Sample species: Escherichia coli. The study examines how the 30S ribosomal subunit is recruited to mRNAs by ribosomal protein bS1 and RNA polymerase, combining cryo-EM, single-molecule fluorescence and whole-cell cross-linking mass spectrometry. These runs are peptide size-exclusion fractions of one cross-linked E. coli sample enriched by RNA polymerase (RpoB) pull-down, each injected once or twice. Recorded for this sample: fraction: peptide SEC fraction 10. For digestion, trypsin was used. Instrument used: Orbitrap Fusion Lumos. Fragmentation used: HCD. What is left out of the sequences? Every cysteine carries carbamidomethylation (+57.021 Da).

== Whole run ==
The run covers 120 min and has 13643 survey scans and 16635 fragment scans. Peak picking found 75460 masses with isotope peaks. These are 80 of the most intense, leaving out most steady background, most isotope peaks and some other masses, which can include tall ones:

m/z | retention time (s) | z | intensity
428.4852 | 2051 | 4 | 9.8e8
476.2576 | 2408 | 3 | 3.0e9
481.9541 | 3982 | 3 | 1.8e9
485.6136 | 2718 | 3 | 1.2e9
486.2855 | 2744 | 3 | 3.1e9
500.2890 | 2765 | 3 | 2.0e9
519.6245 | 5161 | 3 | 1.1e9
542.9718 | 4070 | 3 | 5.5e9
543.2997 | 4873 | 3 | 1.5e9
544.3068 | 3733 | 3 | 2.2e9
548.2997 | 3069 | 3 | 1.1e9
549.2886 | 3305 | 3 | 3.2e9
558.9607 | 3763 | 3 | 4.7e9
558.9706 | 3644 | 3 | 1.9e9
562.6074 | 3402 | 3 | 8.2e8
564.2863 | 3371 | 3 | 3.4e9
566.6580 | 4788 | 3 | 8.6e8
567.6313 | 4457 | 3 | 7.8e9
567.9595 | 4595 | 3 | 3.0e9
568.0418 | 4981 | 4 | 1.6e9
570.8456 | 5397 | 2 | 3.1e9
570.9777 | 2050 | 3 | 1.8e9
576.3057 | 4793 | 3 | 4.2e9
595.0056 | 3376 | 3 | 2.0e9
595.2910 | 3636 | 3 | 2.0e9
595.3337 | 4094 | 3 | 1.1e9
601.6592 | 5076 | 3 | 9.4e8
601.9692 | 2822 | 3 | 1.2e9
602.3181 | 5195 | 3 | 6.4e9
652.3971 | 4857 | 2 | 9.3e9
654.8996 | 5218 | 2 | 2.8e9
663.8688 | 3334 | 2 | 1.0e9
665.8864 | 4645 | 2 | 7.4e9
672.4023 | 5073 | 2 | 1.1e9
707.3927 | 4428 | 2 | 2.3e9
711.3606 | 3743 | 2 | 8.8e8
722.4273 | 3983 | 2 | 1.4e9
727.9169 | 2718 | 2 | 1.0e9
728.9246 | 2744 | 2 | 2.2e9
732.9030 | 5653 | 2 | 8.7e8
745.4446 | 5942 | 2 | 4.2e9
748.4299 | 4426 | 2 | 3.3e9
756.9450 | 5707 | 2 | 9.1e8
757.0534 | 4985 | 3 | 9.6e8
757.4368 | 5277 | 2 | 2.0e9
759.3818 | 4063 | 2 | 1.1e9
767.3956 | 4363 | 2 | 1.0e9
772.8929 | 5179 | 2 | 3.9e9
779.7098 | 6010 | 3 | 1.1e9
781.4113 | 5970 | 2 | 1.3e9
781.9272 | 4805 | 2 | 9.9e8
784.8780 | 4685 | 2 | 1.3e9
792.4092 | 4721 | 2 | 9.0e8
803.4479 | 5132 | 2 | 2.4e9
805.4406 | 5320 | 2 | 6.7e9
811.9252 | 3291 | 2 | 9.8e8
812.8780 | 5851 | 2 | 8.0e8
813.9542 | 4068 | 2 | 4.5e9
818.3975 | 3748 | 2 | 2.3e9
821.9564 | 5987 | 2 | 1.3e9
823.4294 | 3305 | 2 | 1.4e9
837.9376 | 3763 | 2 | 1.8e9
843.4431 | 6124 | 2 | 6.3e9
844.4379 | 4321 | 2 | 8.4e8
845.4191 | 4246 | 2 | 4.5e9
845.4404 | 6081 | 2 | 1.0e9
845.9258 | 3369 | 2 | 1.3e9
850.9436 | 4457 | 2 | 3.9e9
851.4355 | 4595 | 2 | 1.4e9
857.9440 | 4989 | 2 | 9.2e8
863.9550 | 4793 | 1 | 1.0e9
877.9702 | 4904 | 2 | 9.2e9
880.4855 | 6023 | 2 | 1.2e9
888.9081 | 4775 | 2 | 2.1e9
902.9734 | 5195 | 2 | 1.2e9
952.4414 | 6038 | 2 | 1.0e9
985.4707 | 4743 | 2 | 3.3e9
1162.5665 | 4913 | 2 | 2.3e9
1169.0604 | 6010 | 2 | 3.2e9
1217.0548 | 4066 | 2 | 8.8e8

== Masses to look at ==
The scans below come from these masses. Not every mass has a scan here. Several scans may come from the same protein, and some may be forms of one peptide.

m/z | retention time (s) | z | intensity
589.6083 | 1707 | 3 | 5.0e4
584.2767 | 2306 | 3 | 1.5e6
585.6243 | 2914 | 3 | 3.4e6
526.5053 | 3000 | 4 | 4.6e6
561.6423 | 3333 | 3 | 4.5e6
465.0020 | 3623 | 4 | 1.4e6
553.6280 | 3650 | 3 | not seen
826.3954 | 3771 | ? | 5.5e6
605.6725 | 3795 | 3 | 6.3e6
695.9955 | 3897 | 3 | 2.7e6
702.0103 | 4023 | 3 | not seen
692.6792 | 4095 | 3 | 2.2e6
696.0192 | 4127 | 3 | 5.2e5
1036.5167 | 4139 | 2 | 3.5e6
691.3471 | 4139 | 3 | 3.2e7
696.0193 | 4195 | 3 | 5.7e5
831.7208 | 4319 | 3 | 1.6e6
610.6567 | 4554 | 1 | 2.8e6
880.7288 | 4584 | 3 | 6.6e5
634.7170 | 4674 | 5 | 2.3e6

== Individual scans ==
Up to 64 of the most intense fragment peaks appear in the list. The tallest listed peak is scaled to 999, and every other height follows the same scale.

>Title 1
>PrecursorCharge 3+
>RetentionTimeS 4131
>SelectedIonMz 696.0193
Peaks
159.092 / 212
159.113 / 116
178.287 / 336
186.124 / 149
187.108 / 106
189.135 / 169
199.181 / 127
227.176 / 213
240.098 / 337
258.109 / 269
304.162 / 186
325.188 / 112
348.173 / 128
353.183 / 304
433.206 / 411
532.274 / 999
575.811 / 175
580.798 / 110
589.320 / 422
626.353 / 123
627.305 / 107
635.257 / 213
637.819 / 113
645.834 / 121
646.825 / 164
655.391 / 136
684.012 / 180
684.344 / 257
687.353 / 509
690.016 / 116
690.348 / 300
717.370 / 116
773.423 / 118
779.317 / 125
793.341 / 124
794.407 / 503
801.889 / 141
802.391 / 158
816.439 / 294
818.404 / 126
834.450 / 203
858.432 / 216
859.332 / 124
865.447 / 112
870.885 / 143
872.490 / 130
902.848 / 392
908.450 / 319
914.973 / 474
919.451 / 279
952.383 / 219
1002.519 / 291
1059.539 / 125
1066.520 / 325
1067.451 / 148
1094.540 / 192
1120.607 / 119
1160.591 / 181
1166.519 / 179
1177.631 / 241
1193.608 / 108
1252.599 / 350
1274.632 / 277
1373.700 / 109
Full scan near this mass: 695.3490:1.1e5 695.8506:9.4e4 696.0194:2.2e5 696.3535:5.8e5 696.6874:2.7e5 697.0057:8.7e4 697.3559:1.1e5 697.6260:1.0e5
Call: EQLLNHVWGTNVYVEDR[Methyl]
Match confidence: 75%
Other possibilities: EQLLNHVWGTNVYVED[Methyl]R, 15%
From: Phosphate regulon transcriptional regulatory protein PhoB (phoB, P0AFJ6)
Ion assignments (best match):
mz,ion
159.09,imm(W)
189.14,y(1)
199.18,internal-LL-CO
227.18,internal-LL
240.10,b(2)-H2O
258.11,b(2)
304.16,y(2)
348.17,y(5) 2+
353.18,b(3)-H2O
433.21,y(3)
532.27,y(4)
580.80,b(10)-H2O 2+
637.82,b(11)-H2O 2+
646.83,b(11) 2+
687.35,b(12)-H2O 2+
690.02,p-H2O 3+
690.35,p-NH3 3+
717.37,b(6)-H2O
794.41,y(6)
801.89,y(13) 2+
802.39,y(13) 2+ M+1
816.44,b(7)-H2O
834.45,b(7)
858.43,y(14) 2+
908.45,y(7)
914.97,y(15) 2+
1002.52,b(8)-H2O
1059.54,b(9)-H2O
1066.52,y(9)
1160.59,b(10)-H2O
1252.60,y(10)
1274.63,b(11)-H2O
1373.70,b(12)-H2O

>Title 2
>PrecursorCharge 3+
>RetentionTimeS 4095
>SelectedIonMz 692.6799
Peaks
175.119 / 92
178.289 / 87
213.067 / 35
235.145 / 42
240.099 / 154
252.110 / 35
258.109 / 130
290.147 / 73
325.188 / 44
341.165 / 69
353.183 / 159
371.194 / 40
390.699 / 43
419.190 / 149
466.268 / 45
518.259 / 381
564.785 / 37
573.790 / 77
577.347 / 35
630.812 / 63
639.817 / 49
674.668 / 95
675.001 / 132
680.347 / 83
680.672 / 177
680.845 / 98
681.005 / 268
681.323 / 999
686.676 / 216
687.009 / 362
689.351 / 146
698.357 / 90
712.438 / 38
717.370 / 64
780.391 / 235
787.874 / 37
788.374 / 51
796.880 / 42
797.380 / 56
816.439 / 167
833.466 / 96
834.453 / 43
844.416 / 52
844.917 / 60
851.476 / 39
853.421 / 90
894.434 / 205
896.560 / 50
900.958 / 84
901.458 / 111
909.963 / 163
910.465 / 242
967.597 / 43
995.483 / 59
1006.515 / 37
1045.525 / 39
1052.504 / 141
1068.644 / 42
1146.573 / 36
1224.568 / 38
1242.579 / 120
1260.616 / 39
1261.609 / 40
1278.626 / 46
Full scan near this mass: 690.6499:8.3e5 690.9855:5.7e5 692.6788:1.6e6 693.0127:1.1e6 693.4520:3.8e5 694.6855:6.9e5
Call: EQLLNHVW[Trp->Kynurenin]GTNVYVEDR
Match confidence: 90%
Other possibilities: n/a
From: Phosphate regulon transcriptional regulatory protein PhoB (phoB, P0AFJ6)
Ion assignments:
mz,ion
175.12,y(1)
240.10,b(2)-H2O
252.11,internal-NH
258.11,b(2)
290.15,y(2)
341.17,y(5) 2+
353.18,b(3)-H2O
371.19,b(3)
390.70,y(6) 2+
419.19,y(3)
466.27,b(4)-H2O
518.26,y(4)
639.82,b(11)-H2O 2+
681.32,y(5)
686.68,p-H2O 3+
687.01,p-NH3 3+
689.35,b(12)-H2O 2+
698.36,b(12) 2+
717.37,b(6)-H2O
780.39,y(6)
787.87,y(13)-H2O 2+
788.37,y(13)-H2O 2+ M+1
796.88,y(13) 2+
797.38,y(13) 2+ M+1
816.44,b(7)-H2O
834.45,b(7)
844.42,y(14)-H2O 2+
844.92,y(14)-H2O 2+ M+1
853.42,y(14) 2+
894.43,y(7)
900.96,y(15)-H2O 2+
901.46,y(15)-NH3 2+
909.96,y(15) 2+
910.47,y(15) 2+ M+1
995.48,y(8)
1006.52,b(8)-H2O
1052.50,y(9)
1224.57,y(10)-H2O
1242.58,y(10)
1278.63,b(11)-H2O

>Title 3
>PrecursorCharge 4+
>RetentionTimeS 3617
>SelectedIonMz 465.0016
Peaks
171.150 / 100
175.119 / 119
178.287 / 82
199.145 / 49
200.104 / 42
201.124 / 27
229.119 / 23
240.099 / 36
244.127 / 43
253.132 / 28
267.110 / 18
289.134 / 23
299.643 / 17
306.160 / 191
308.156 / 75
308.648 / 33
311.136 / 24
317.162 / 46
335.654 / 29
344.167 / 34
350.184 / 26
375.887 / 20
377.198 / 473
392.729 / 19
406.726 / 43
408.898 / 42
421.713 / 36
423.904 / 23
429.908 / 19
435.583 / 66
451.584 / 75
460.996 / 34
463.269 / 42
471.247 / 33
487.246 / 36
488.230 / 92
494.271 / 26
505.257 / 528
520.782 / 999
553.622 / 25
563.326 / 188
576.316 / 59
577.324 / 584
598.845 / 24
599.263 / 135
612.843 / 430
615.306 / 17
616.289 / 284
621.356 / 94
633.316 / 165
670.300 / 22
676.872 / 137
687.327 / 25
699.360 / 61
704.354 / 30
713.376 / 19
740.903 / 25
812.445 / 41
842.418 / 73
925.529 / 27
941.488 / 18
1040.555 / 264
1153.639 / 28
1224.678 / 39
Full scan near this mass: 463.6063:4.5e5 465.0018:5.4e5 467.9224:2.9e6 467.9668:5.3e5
Call: VVEHPHILDIAQQAMR
Match confidence: 99%
Other possibilities: n/a
From: Peptidase T (pepT, P65804)
Ion assignments:
mz,ion
171.15,a(2)
175.12,y(1)
199.15,b(2)
200.10,internal-AQ
201.12,internal-VE-CO
229.12,internal-VE
253.13,y(4) 2+
267.11,internal-EH
289.13,y(2)-NH3
306.16,y(2)
308.65,y(5)-NH3 2+
317.16,y(5) 2+
344.17,y(6)-NH3 2+
350.18,b(6) 2+
377.20,y(3)
406.73,b(7) 2+
408.90,b(11) 3+
451.58,b(12) 3+
463.27,b(8) 2+
487.25,y(4)-H2O
488.23,y(4)-NH3
494.27,b(13) 3+
505.26,y(4)
520.78,b(9) 2+
553.62,y(14) 3+
576.32,internal-PHILD
577.32,b(10) 2+
612.84,b(11) 2+
616.29,y(5)-NH3
633.32,y(5)
676.87,b(12) 2+
687.33,y(6)-NH3
699.36,b(6)
704.35,y(6)
740.90,b(13) 2+
812.45,b(7)
925.53,b(8)
1040.56,b(9)
1153.64,b(10)
1224.68,b(11)

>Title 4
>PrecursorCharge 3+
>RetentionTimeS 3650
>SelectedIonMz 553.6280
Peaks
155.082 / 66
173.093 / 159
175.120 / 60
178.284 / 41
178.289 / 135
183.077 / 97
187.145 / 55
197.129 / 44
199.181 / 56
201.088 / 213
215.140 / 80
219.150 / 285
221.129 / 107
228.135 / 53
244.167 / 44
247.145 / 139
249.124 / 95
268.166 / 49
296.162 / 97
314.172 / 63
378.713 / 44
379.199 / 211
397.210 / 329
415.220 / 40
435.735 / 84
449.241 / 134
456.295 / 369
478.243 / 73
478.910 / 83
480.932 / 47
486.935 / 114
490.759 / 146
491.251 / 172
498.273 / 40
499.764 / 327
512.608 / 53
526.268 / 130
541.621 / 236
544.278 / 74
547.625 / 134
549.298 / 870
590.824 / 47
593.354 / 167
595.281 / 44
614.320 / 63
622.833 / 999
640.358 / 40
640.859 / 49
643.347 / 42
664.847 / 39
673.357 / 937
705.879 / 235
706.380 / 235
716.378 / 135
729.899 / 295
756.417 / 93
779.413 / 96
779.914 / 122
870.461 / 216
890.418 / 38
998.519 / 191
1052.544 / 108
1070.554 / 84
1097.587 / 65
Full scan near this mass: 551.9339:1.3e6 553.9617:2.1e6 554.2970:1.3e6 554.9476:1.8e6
Call: EALTFVQNYHPALR
Match confidence: 99%
Other possibilities: n/a
From: 5-amino-6-(5-phospho-D-ribitylamino)uracil phosphatase YigB (yigB, P0ADP0)
Ion assignments:
mz,ion
173.09,a(2)
175.12,y(1)
183.08,b(2)-H2O
187.15,internal-LT-CO
197.13,internal-LT-H2O
201.09,b(2)
215.14,internal-LT
219.15,internal-FV-CO
221.13,internal-TF-CO
228.14,internal-VQ
247.15,internal-FV
249.12,internal-TF
296.16,b(3)-H2O
314.17,b(3)
378.71,y(6) 2+
397.21,b(4)-H2O
415.22,b(4)
435.74,y(7) 2+
449.24,y(11) 3+
456.30,y(4)
486.94,y(12) 3+
491.25,y(8)-NH3 2+
499.76,y(8) 2+
544.28,b(5)-H2O
547.63,p-H2O 3+
549.30,y(9) 2+
593.35,y(5)
614.32,y(10)-NH3 2+
622.83,y(10) 2+
643.35,b(6)-H2O
664.85,y(11)-NH3 2+
673.36,y(11) 2+
729.90,y(12) 2+
756.42,y(6)
870.46,y(7)
998.52,y(8)
1097.59,y(9)

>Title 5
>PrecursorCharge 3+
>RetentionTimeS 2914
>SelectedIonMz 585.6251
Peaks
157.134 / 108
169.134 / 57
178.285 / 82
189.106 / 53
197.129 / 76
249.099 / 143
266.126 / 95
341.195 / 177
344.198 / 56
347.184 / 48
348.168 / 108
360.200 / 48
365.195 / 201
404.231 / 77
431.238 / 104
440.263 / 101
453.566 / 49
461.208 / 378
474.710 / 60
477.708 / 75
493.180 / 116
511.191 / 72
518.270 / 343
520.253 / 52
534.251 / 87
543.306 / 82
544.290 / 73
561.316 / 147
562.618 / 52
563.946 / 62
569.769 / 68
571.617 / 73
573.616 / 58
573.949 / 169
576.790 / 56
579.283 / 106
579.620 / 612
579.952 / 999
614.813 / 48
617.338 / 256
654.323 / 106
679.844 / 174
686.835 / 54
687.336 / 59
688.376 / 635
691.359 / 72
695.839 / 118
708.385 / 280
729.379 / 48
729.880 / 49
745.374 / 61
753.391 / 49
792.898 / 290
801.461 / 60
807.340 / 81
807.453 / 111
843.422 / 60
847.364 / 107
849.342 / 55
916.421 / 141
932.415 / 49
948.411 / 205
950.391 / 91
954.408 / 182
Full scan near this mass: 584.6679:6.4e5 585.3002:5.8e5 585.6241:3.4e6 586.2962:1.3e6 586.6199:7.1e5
Call: none found

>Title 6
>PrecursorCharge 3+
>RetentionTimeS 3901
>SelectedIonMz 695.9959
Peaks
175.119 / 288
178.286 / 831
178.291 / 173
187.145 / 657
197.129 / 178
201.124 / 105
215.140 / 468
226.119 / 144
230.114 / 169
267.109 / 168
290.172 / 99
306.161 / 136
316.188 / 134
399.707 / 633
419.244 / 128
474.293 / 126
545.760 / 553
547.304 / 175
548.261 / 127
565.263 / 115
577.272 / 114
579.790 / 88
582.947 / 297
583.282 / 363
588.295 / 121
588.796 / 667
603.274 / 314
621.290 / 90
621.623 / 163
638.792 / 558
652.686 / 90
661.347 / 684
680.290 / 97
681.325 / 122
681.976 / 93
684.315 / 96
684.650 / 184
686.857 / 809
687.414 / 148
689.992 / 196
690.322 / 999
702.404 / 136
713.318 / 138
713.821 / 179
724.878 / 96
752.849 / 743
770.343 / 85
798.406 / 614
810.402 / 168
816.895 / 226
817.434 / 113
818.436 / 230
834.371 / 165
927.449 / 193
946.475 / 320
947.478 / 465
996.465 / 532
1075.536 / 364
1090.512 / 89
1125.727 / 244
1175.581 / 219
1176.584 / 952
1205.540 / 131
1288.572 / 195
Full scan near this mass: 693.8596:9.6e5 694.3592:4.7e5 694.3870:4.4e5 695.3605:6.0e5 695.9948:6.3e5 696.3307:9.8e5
Call: [Gln->pyro-Glu]-QLDNKDIADYEHNQLMR
Match confidence: 99%
Other possibilities: n/a
From: Phosphoenolpyruvate carboxylase (ppc, Q8X743)
Ion assignments:
mz,ion
175.12,y(1)
197.13,a(2)
267.11,internal-EH
306.16,y(2)
399.71,y(6) 2+
419.24,y(3)
545.76,y(8) 2+
547.30,y(4)
565.26,b(5)-NH3
582.95,y(14) 3+
583.28,y(14) 3+ M+1
603.27,y(9) 2+
621.29,y(15) 3+
621.62,y(15) 3+ M+1
638.79,y(10) 2+
661.35,y(5)
680.29,b(6)-NH3
689.99,p-H2O 3+
690.32,p-NH3 3+
713.32,b(12) 2+
713.82,b(12) 2+ M+1
752.85,y(12) 2+
770.34,b(13) 2+
798.41,y(6)
810.40,b(7)
816.90,y(13) 2+
834.37,b(14) 2+
927.45,y(7)
996.47,b(9)
1090.51,y(8)
1205.54,y(9)
1288.57,b(11)

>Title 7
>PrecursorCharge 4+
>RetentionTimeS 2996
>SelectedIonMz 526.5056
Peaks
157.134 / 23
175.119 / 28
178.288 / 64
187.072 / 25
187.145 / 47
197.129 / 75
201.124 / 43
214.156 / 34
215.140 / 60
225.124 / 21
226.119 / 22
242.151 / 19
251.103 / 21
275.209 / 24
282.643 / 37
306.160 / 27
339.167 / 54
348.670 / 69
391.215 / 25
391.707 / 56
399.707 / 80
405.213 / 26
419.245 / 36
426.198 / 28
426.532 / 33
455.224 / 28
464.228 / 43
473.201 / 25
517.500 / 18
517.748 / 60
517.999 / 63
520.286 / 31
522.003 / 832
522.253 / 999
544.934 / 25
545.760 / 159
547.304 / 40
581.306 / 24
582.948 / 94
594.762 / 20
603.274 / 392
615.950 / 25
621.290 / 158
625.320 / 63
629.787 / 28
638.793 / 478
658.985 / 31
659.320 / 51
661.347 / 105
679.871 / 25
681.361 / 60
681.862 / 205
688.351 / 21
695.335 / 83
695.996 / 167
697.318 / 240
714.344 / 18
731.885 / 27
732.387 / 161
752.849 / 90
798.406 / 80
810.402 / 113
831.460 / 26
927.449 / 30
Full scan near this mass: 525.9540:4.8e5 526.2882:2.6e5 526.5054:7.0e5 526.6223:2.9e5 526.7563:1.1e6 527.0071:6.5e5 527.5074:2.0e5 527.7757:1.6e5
Compared with scan 6, this peptide measures about 17.03 Da heavier. The peaks in common include scan 6's y(6) 2+, y(7), y(8) 2+, y(9) 2+, y(10) 2+, y(12) 2+, y(14) 3+ and y(15) 3+.
Call: QLDNKDIADYEHNQLMR
Match confidence: 99%
Other possibilities: n/a
From: Phosphoenolpyruvate carboxylase (ppc, Q8X743)
Ion assignments:
mz,ion
175.12,y(1)
187.07,internal-AD
214.16,a(2)
225.12,b(2)-NH3
242.15,b(2)
306.16,y(2)
339.17,b(3)-H2O
348.67,b(6)-H2O 2+
399.71,y(6) 2+
405.21,b(7)-H2O 2+
419.25,y(3)
426.20,y(10) 3+
426.53,y(10) 3+ M+1
455.22,y(7)-H2O 2+
464.23,y(7) 2+
473.20,internal-DNKD
522.00,p-H2O 4+
522.25,p-NH3 4+
544.93,y(13) 3+
545.76,y(8) 2+
547.30,y(4)
581.31,b(5)-H2O
582.95,y(14) 3+
594.76,y(9)-NH3 2+
603.27,y(9) 2+
621.29,y(15) 3+
629.79,y(10)-H2O 2+
638.79,y(10) 2+
658.99,y(16) 3+
659.32,y(16) 3+ M+1
661.35,y(5)
695.34,y(11) 2+
697.32,b(6)-NH3
714.34,b(6)
752.85,y(12) 2+
798.41,y(6)
810.40,b(7)-NH3
927.45,y(7)

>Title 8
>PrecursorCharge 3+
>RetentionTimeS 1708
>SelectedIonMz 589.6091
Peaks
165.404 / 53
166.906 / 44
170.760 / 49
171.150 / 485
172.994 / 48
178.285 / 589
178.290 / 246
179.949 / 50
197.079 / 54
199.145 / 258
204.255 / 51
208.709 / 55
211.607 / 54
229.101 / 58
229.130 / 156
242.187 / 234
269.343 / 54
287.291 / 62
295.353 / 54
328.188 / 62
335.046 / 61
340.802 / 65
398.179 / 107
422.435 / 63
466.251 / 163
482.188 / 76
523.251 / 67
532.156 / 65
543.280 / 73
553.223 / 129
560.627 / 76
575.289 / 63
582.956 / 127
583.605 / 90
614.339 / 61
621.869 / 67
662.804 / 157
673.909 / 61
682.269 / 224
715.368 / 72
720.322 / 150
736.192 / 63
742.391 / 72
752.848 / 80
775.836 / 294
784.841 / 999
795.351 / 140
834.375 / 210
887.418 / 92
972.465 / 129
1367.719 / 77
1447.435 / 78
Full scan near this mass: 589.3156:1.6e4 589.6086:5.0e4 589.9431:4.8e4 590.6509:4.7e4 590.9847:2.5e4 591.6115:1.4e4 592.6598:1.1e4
Call: VVEDGKQSELEAM[Oxidation]CR
Match confidence: 99%
Other possibilities: n/a
From: Phosphoenolpyruvate carboxylase (ppc, Q8X743)
Ion assignments:
mz,ion
171.15,a(2)
199.15,b(2)
328.19,b(3)
398.18,y(6) 2+
482.19,y(3)
543.28,b(10) 2+
553.22,y(4)
583.61,p-H2O 3+
662.80,y(11) 2+
682.27,y(5)
720.32,y(12) 2+
775.84,y(13)-H2O 2+
784.84,y(13) 2+
795.35,y(6)
834.38,y(14) 2+
972.47,b(9)

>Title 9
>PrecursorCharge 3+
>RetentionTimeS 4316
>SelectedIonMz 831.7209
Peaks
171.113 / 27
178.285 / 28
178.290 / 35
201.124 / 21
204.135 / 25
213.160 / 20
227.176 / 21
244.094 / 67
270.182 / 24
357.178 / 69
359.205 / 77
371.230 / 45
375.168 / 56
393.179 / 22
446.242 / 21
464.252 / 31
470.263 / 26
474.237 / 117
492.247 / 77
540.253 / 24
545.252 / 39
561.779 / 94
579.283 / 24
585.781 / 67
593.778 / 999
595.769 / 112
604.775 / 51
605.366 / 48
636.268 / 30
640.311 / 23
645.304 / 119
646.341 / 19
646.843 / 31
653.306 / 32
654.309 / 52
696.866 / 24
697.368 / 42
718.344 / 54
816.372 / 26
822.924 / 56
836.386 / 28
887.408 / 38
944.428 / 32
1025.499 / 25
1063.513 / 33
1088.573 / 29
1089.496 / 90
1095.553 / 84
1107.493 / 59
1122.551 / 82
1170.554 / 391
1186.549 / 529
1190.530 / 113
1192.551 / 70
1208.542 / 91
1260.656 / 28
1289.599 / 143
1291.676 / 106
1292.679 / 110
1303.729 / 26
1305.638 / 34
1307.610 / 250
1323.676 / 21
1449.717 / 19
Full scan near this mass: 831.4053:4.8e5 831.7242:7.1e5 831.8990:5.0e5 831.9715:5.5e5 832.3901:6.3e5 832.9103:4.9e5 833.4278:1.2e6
Call: WESHIYAGYTVPPYYDSM[Oxidation]IGK
Match confidence: 98%
Other possibilities: n/a
From: Biotin carboxylase (accC, P24182)
Ion assignments:
mz,ion
171.11,internal-IG
201.12,internal-TV
204.14,y(2)
375.17,a(3)
393.18,internal-AGYT
446.24,y(4)-H2O
464.25,y(4)
545.25,y(9) 2+
561.78,y(10)-CH4SO 2+
593.78,y(10) 2+
595.77,b(10)-H2O 2+
604.78,b(10) 2+
636.27,internal-PPYYD
645.30,b(11)-H2O 2+
653.31,b(5)
654.31,b(11) 2+
816.37,b(6)
887.41,b(7)
944.43,b(8)
1025.50,y(9)-CH4SO
1089.50,y(9)
1107.49,b(9)
1122.55,y(10)-CH4SO
1186.55,y(10)
1190.53,b(10)-H2O
1208.54,b(10)
1289.60,b(11)-H2O
1307.61,b(11)

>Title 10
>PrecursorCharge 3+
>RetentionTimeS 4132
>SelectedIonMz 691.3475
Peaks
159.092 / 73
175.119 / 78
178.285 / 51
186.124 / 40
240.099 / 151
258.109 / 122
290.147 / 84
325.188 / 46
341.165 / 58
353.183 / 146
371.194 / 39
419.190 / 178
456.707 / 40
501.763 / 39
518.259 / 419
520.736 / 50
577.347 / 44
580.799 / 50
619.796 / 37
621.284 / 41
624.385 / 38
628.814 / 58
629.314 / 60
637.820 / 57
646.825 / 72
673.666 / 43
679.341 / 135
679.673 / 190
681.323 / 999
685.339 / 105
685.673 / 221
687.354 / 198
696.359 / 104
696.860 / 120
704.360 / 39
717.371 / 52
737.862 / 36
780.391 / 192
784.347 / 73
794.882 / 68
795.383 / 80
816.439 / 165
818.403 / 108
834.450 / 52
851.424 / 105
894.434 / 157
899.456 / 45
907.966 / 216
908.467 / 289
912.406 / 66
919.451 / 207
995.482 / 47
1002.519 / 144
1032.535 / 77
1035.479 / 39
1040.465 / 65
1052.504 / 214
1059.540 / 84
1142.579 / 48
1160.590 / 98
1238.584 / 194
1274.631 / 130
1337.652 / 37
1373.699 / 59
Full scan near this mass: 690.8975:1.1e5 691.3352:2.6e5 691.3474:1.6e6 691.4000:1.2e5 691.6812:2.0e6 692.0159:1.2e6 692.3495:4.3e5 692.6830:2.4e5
Relative to scan 2, the neutral mass is about 4.00 Da lighter. Shared peaks include scan 2's y(3), y(4), y(5), y(5) 2+, y(6), y(7), y(8) and y(9). Moved by the same mass, divided by the ion's charge: that scan's b(12) 2+ to 696.36, y(10) to 1238.58, y(13) 2+ to 794.88, y(14) 2+ to 851.42, y(15) 2+ to 907.97.
Call: EQLLNHVWGTNVYVEDR
Match confidence: 99%
Other possibilities: n/a
From: Phosphate regulon transcriptional regulatory protein PhoB (phoB, P0AFJ6)
Ion assignments:
mz,ion
159.09,imm(W)
175.12,y(1)
240.10,b(2)-H2O
258.11,b(2)
290.15,y(2)
341.17,y(5) 2+
353.18,b(3)-H2O
371.19,b(3)
419.19,y(3)
501.76,b(8)-H2O 2+
518.26,y(4)
580.80,b(10)-H2O 2+
619.80,y(10) 2+
637.82,b(11)-H2O 2+
646.83,b(11) 2+
681.32,y(5)
685.34,p-H2O 3+
685.67,p-NH3 3+
687.35,b(12)-H2O 2+
696.36,b(12) 2+
696.86,b(12) 2+ M+1
717.37,b(6)-H2O
737.86,y(12) 2+
780.39,y(6)
794.88,y(13) 2+
795.38,y(13) 2+ M+1
816.44,b(7)-H2O
834.45,b(7)
851.42,y(14) 2+
894.43,y(7)
899.46,y(15)-NH3 2+
907.97,y(15) 2+
908.47,y(15) 2+ M+1
995.48,y(8)
1002.52,b(8)-H2O
1035.48,y(9)-NH3
1052.50,y(9)
1059.54,b(9)-H2O
1160.59,b(10)-H2O
1238.58,y(10)
1274.63,b(11)-H2O
1337.65,y(11)
1373.70,b(12)-H2O
Further peaks fit a co-eluting peptide: MRGEFYQQLTNDLETAR, charge 3, m/z 691.34; its peaks: b(5) 621.28, y(6) 704.36, b(6) 784.35, y(7) 818.40, b(7) 912.41, y(8) 919.45, y(9) 1032.54, b(8) 1040.47

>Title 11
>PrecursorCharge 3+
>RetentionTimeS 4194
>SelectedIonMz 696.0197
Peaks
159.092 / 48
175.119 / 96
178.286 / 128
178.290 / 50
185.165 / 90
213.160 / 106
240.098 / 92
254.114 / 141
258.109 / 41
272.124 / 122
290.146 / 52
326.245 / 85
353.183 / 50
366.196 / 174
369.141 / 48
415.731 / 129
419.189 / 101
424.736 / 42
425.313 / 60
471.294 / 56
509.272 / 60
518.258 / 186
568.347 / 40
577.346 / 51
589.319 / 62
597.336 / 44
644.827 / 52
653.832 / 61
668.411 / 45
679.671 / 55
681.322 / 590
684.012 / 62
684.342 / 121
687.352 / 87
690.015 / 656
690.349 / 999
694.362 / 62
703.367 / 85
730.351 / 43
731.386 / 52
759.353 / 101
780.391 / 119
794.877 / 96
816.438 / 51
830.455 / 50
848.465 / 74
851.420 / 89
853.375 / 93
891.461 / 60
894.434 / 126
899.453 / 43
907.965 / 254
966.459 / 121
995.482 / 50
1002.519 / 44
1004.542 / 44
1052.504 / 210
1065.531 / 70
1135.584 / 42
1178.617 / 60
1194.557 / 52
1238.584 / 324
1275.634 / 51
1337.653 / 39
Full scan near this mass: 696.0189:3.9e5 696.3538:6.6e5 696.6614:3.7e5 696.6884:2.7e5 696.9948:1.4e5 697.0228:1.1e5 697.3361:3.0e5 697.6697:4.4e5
Against scan 10, the neutral mass is about 14.02 Da heavier. Recurring here: that scan's y(7), y(8), y(9), y(10), y(11), y(13) 2+, y(14) 2+ and y(15) 2+. Moved by the same mass, divided by the ion's charge: that scan's b(2) to 272.12, b(7) to 848.47, b(11) 2+ to 653.83, b(12) 2+ to 703.37.
Call: E[Methyl]QLLNHVWGTNVYVEDR
Match confidence: 90%
Other possibilities: n/a
From: Phosphate regulon transcriptional regulatory protein PhoB (phoB, P0AFJ6)
Ion assignments:
mz,ion
159.09,imm(W)
175.12,y(1)
254.11,b(2)-H2O
272.12,b(2)
290.15,y(2)
366.20,b(6)-H2O 2+
415.73,b(7)-H2O 2+
419.19,y(3)
424.74,b(7) 2+
518.26,y(4)
644.83,b(11)-H2O 2+
653.83,b(11) 2+
681.32,y(5)
690.02,p-H2O 3+
690.35,p-NH3 3+
694.36,b(12)-H2O 2+
703.37,b(12) 2+
731.39,b(6)-H2O
780.39,y(6)
794.88,y(13) 2+
830.46,b(7)-H2O
848.47,b(7)
851.42,y(14) 2+
894.43,y(7)
899.45,y(15)-NH3 2+
907.97,y(15) 2+
995.48,y(8)
1052.50,y(9)
1238.58,y(10)
1337.65,y(11)

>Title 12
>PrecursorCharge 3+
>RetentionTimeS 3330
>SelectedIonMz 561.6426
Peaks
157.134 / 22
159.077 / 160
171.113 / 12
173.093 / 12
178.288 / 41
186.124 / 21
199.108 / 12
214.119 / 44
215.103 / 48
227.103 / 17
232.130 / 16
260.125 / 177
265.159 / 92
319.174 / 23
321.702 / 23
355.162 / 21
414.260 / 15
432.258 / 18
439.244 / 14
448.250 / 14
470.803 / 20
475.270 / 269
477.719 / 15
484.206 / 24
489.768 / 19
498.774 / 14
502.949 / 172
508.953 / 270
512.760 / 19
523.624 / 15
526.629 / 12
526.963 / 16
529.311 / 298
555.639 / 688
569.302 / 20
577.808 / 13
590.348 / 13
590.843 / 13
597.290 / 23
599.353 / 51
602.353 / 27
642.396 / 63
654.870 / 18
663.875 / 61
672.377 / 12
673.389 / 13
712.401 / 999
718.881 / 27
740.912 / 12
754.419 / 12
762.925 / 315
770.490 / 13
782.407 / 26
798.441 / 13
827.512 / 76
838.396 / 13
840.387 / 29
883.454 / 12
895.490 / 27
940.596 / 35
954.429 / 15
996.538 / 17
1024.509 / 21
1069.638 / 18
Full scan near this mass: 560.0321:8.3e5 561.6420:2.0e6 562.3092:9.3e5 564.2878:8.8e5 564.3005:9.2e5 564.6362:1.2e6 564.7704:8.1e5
Call: SATPEQELGKLPLGSR
Match confidence: 99%
Other possibilities: n/a
From: Phosphoenolpyruvate carboxylase (ppc, Q8X743)
Ion assignments:
mz,ion
159.08,b(2)
171.11,internal-LG
173.09,internal-AT
186.12,internal-GK
199.11,internal-TP
227.10,internal-PE
232.13,a(3)
260.13,b(3)
265.16,y(5) 2+
319.17,y(3)
321.70,y(6) 2+
355.16,internal-PEQ
414.26,y(8) 2+
432.26,y(4)
470.80,y(9) 2+
475.27,y(13) 3+
484.21,internal-PEQE
508.95,y(14) 3+
529.31,y(5)
555.64,p-H2O 3+
577.81,b(11) 2+
590.35,y(11)-H2O 2+
590.84,y(11)-NH3 2+
597.29,internal-PEQEL
599.35,y(11) 2+
642.40,y(6)
654.87,y(12)-H2O 2+
663.88,y(12) 2+
712.40,y(13) 2+
754.42,y(14)-NH3 2+
762.93,y(14) 2+
770.49,y(7)
798.44,y(15) 2+
827.51,y(8)
838.40,b(8)-H2O
940.60,y(9)
1069.64,y(10)

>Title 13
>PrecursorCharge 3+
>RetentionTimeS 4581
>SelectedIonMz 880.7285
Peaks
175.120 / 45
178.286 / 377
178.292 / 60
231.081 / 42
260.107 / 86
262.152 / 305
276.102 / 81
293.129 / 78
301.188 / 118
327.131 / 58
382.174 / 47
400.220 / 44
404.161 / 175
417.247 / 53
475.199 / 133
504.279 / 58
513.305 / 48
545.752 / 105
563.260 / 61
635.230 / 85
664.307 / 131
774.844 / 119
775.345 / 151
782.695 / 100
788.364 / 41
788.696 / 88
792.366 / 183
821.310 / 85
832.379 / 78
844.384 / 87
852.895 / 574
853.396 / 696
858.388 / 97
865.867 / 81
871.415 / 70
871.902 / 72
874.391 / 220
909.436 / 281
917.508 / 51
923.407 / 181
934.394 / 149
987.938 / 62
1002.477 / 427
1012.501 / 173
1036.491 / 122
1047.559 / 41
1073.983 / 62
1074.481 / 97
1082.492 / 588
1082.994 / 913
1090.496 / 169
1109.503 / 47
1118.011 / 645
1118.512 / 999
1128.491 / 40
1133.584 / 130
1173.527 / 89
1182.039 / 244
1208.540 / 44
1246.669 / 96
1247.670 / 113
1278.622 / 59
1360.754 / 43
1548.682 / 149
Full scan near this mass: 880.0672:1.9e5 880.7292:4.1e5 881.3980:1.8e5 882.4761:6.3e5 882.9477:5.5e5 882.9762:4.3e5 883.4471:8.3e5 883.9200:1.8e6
Call: SGMQACWIRPENGDLMQTWDSR with an M+2 precursor
Match confidence: 99%
Other possibilities: n/a
From: 5-amino-6-(5-phospho-D-ribitylamino)uracil phosphatase YigB (yigB, P0ADP0)
Ion assignments:
mz,ion
175.12,y(1)
260.11,internal-MQ
262.15,y(2)
276.10,b(3)
404.16,b(4)
475.20,b(5)
545.75,b(9) 2+
563.26,y(4)
635.23,b(6)
664.31,y(5)
774.84,y(13) 2+
775.35,y(6)-NH3
788.36,y(19) 3+
788.70,y(19) 3+ M+1
792.37,y(6)
821.31,b(7)
844.38,y(14)-NH3 2+
852.90,y(14) 2+
853.40,y(14) 2+ M+1
858.39,b(15) 2+
874.39,p-NH3 3+
909.44,y(15) 2+
923.41,y(7)
934.39,b(8)
987.94,b(17) 2+
1002.48,y(16) 2+
1036.49,y(8)
1073.98,y(17)-NH3 2+
1074.48,y(17)-NH3 2+ M+1
1082.49,y(17) 2+
1082.99,y(17) 2+ M+1
1090.50,b(9)
1109.50,y(18)-NH3 2+
1118.01,y(18) 2+
1118.51,y(18) 2+ M+1
1173.53,y(19)-NH3 2+
1182.04,y(19) 2+
1208.54,y(10)
1548.68,y(13)

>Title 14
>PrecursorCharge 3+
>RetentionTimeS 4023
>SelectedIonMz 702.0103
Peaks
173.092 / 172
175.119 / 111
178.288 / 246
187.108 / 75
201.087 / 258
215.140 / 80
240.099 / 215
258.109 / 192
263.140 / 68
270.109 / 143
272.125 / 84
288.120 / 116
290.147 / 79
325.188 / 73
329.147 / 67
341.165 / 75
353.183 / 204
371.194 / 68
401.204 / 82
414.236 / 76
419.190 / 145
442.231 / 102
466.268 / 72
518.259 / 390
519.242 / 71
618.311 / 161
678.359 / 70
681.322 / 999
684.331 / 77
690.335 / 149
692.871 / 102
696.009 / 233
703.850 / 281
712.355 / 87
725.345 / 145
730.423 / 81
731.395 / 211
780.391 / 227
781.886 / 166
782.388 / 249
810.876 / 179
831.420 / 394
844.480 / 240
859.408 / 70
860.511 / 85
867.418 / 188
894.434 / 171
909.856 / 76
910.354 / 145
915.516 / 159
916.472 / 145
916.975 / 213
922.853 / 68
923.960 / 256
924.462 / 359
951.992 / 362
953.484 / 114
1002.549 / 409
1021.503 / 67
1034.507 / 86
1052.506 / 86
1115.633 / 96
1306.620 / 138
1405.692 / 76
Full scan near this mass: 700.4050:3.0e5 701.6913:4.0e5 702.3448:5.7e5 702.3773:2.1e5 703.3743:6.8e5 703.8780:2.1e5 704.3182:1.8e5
Against scan 10, this peptide measures about 31.99 Da heavier. Shared peaks include scan 10's y(1), y(2), y(3), y(4), y(5), y(5) 2+, y(6) and y(7). Shifted by that mass, divided by the ion's charge: that scan's b(12) 2+ to 712.36, y(13) 2+ to 810.88, y(14) 2+ to 867.42, y(15) 2+ to 923.96.
Call: EQLLNHVW[Dioxidation]GTNVYVEDR
Match confidence: 85%
Other possibilities: n/a
From: Phosphate regulon transcriptional regulatory protein PhoB (phoB, P0AFJ6)
Ion assignments:
mz,ion
175.12,y(1)
240.10,b(2)-H2O
258.11,b(2)
263.14,internal-VY
290.15,y(2)
341.17,y(5) 2+
353.18,b(3)-H2O
371.19,b(3)
419.19,y(3)
466.27,b(4)-H2O
518.26,y(4)
681.32,y(5)
696.01,p-H2O 3+
712.36,b(12) 2+
780.39,y(6)
810.88,y(13) 2+
867.42,y(14) 2+
894.43,y(7)
923.96,y(15) 2+
924.46,y(15) 2+ M+1
1034.51,b(8)-H2O
1052.51,p 2+
1306.62,b(11)-H2O
1405.69,b(12)-H2O

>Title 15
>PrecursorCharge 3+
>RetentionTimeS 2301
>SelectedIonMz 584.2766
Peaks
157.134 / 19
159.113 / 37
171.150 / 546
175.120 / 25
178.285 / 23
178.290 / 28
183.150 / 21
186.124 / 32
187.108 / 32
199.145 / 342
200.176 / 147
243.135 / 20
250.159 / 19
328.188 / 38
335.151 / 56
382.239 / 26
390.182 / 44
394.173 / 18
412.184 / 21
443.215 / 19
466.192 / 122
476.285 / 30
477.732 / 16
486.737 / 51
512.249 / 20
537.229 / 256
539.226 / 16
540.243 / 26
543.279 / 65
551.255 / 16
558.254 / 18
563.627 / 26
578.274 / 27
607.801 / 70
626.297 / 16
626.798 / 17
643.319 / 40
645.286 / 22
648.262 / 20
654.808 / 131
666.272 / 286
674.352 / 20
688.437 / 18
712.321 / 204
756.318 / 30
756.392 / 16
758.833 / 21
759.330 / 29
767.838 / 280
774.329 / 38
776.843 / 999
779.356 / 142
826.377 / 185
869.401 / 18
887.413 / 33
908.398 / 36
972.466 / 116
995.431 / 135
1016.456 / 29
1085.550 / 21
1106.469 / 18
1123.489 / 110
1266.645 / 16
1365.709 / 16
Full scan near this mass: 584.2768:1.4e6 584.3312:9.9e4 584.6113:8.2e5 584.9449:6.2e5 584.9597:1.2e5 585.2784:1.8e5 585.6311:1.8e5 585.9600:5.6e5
Against scan 8, the neutral mass is about 16.00 Da lighter. Recurring here: that scan's b(2), b(3), b(9) and b(10) 2+. Moved by the same mass, divided by the ion's charge: scan 8's y(3) to 466.19, y(4) to 537.23, y(5) to 666.27, y(6) to 779.36, y(6) 2+ to 390.18.
Call: VVEDGKQSELEAMCR
Match confidence: 99%
Other possibilities: n/a
From: Phosphoenolpyruvate carboxylase (ppc, Q8X743)
Ion assignments:
mz,ion
171.15,a(2)
175.12,y(1)
186.12,internal-GK
199.15,b(2)
243.14,internal-EL
328.19,b(3)
335.15,y(2)
390.18,y(6) 2+
443.22,b(4)
466.19,y(3)
477.73,b(9)-H2O 2+
486.74,b(9) 2+
537.23,y(4)
543.28,b(10) 2+
551.26,y(14) 3+
578.27,p-H2O 3+
607.80,b(11) 2+
626.30,y(10) 2+
626.80,y(10) 2+ M+1
643.32,b(12) 2+
648.26,y(5)-H2O
654.81,y(11) 2+
666.27,y(5)
712.32,y(12) 2+
756.39,b(7)
767.84,y(13)-H2O 2+
776.84,y(13) 2+
779.36,y(6)
826.38,y(14) 2+
908.40,y(7)
972.47,b(9)
995.43,y(8)
1085.55,b(10)
1106.47,y(9)-NH3
1123.49,y(9)

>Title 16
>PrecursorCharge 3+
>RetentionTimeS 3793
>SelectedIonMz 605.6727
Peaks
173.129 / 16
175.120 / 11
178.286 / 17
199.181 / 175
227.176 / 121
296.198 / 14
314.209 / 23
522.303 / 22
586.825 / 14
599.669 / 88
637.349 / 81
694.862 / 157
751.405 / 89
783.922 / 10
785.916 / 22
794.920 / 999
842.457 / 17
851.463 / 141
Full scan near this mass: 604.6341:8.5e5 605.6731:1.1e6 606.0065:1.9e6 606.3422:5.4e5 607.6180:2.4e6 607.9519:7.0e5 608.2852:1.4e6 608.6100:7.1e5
Call: ILSIDTEGLTAEQIRR
Match confidence: 99%
Other possibilities: n/a
From: Putative selenoprotein YdfZ (ydfZ, P64465)
Ion assignments:
mz,ion
175.12,y(1)
199.18,a(2)
227.18,b(2)
296.20,b(3)-H2O
314.21,b(3)
522.30,y(9) 2+
586.83,y(10) 2+
599.67,p-H2O 3+
637.35,y(11) 2+
694.86,y(12) 2+
751.41,y(13) 2+
785.92,y(14)-H2O 2+
794.92,y(14) 2+
842.46,y(15)-H2O 2+
851.46,y(15) 2+

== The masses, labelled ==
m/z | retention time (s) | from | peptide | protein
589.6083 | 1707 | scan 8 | VVEDGKQSELEAM[Oxidation]CR | ppc
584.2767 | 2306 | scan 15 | VVEDGKQSELEAMCR | ppc
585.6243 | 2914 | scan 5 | unknown | -
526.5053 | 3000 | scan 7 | QLDNKDIADYEHNQLMR | ppc
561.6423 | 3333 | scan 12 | SATPEQELGKLPLGSR | ppc
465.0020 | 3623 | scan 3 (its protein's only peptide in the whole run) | VVEHPHILDIAQQAMR | pepT (rests on one peptide)
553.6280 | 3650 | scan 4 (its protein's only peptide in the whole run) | EALTFVQNYHPALR | yigB (rests on one peptide)
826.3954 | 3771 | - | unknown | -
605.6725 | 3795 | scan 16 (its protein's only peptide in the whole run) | ILSIDTEGLTAEQIRR | ydfZ (rests on one peptide)
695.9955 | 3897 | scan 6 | [Gln->pyro-Glu]-QLDNKDIADYEHNQLMR | ppc
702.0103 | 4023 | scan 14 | EQLLNHVW[Dioxidation]GTNVYVEDR | phoB
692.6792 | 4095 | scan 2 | EQLLNHVW[Trp->Kynurenin]GTNVYVEDR | phoB
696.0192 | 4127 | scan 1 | EQLLNHVWGTNVYVEDR[Methyl] (site uncertain) | phoB
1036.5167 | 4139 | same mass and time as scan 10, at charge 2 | EQLLNHVWGTNVYVEDR | phoB
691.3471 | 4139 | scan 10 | EQLLNHVWGTNVYVEDR | phoB
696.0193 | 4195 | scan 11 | E[Methyl]QLLNHVWGTNVYVEDR | phoB
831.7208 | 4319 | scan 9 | WESHIYAGYTVPPYYDSM[Oxidation]IGK | accC
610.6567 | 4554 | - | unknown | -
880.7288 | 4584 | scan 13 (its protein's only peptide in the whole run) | SGMQACWIRPENGDLMQTWDSR with an M+2 precursor | yigB (rests on one peptide)
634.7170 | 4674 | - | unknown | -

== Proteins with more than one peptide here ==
- Scans 4 and 13: 2 peptides of 5-amino-6-(5-phospho-D-ribitylamino)uracil phosphatase YigB (yigB, P0ADP0). These scans cover residues 34-47 and 200-221 of its 238 residues.
- Scans 6, 7, 8, 12 and 15: 3 peptides of Phosphoenolpyruvate carboxylase (ppc, Q8X743). These scans cover residues 160-176, 684-699 and 741-755 of its 883 residues.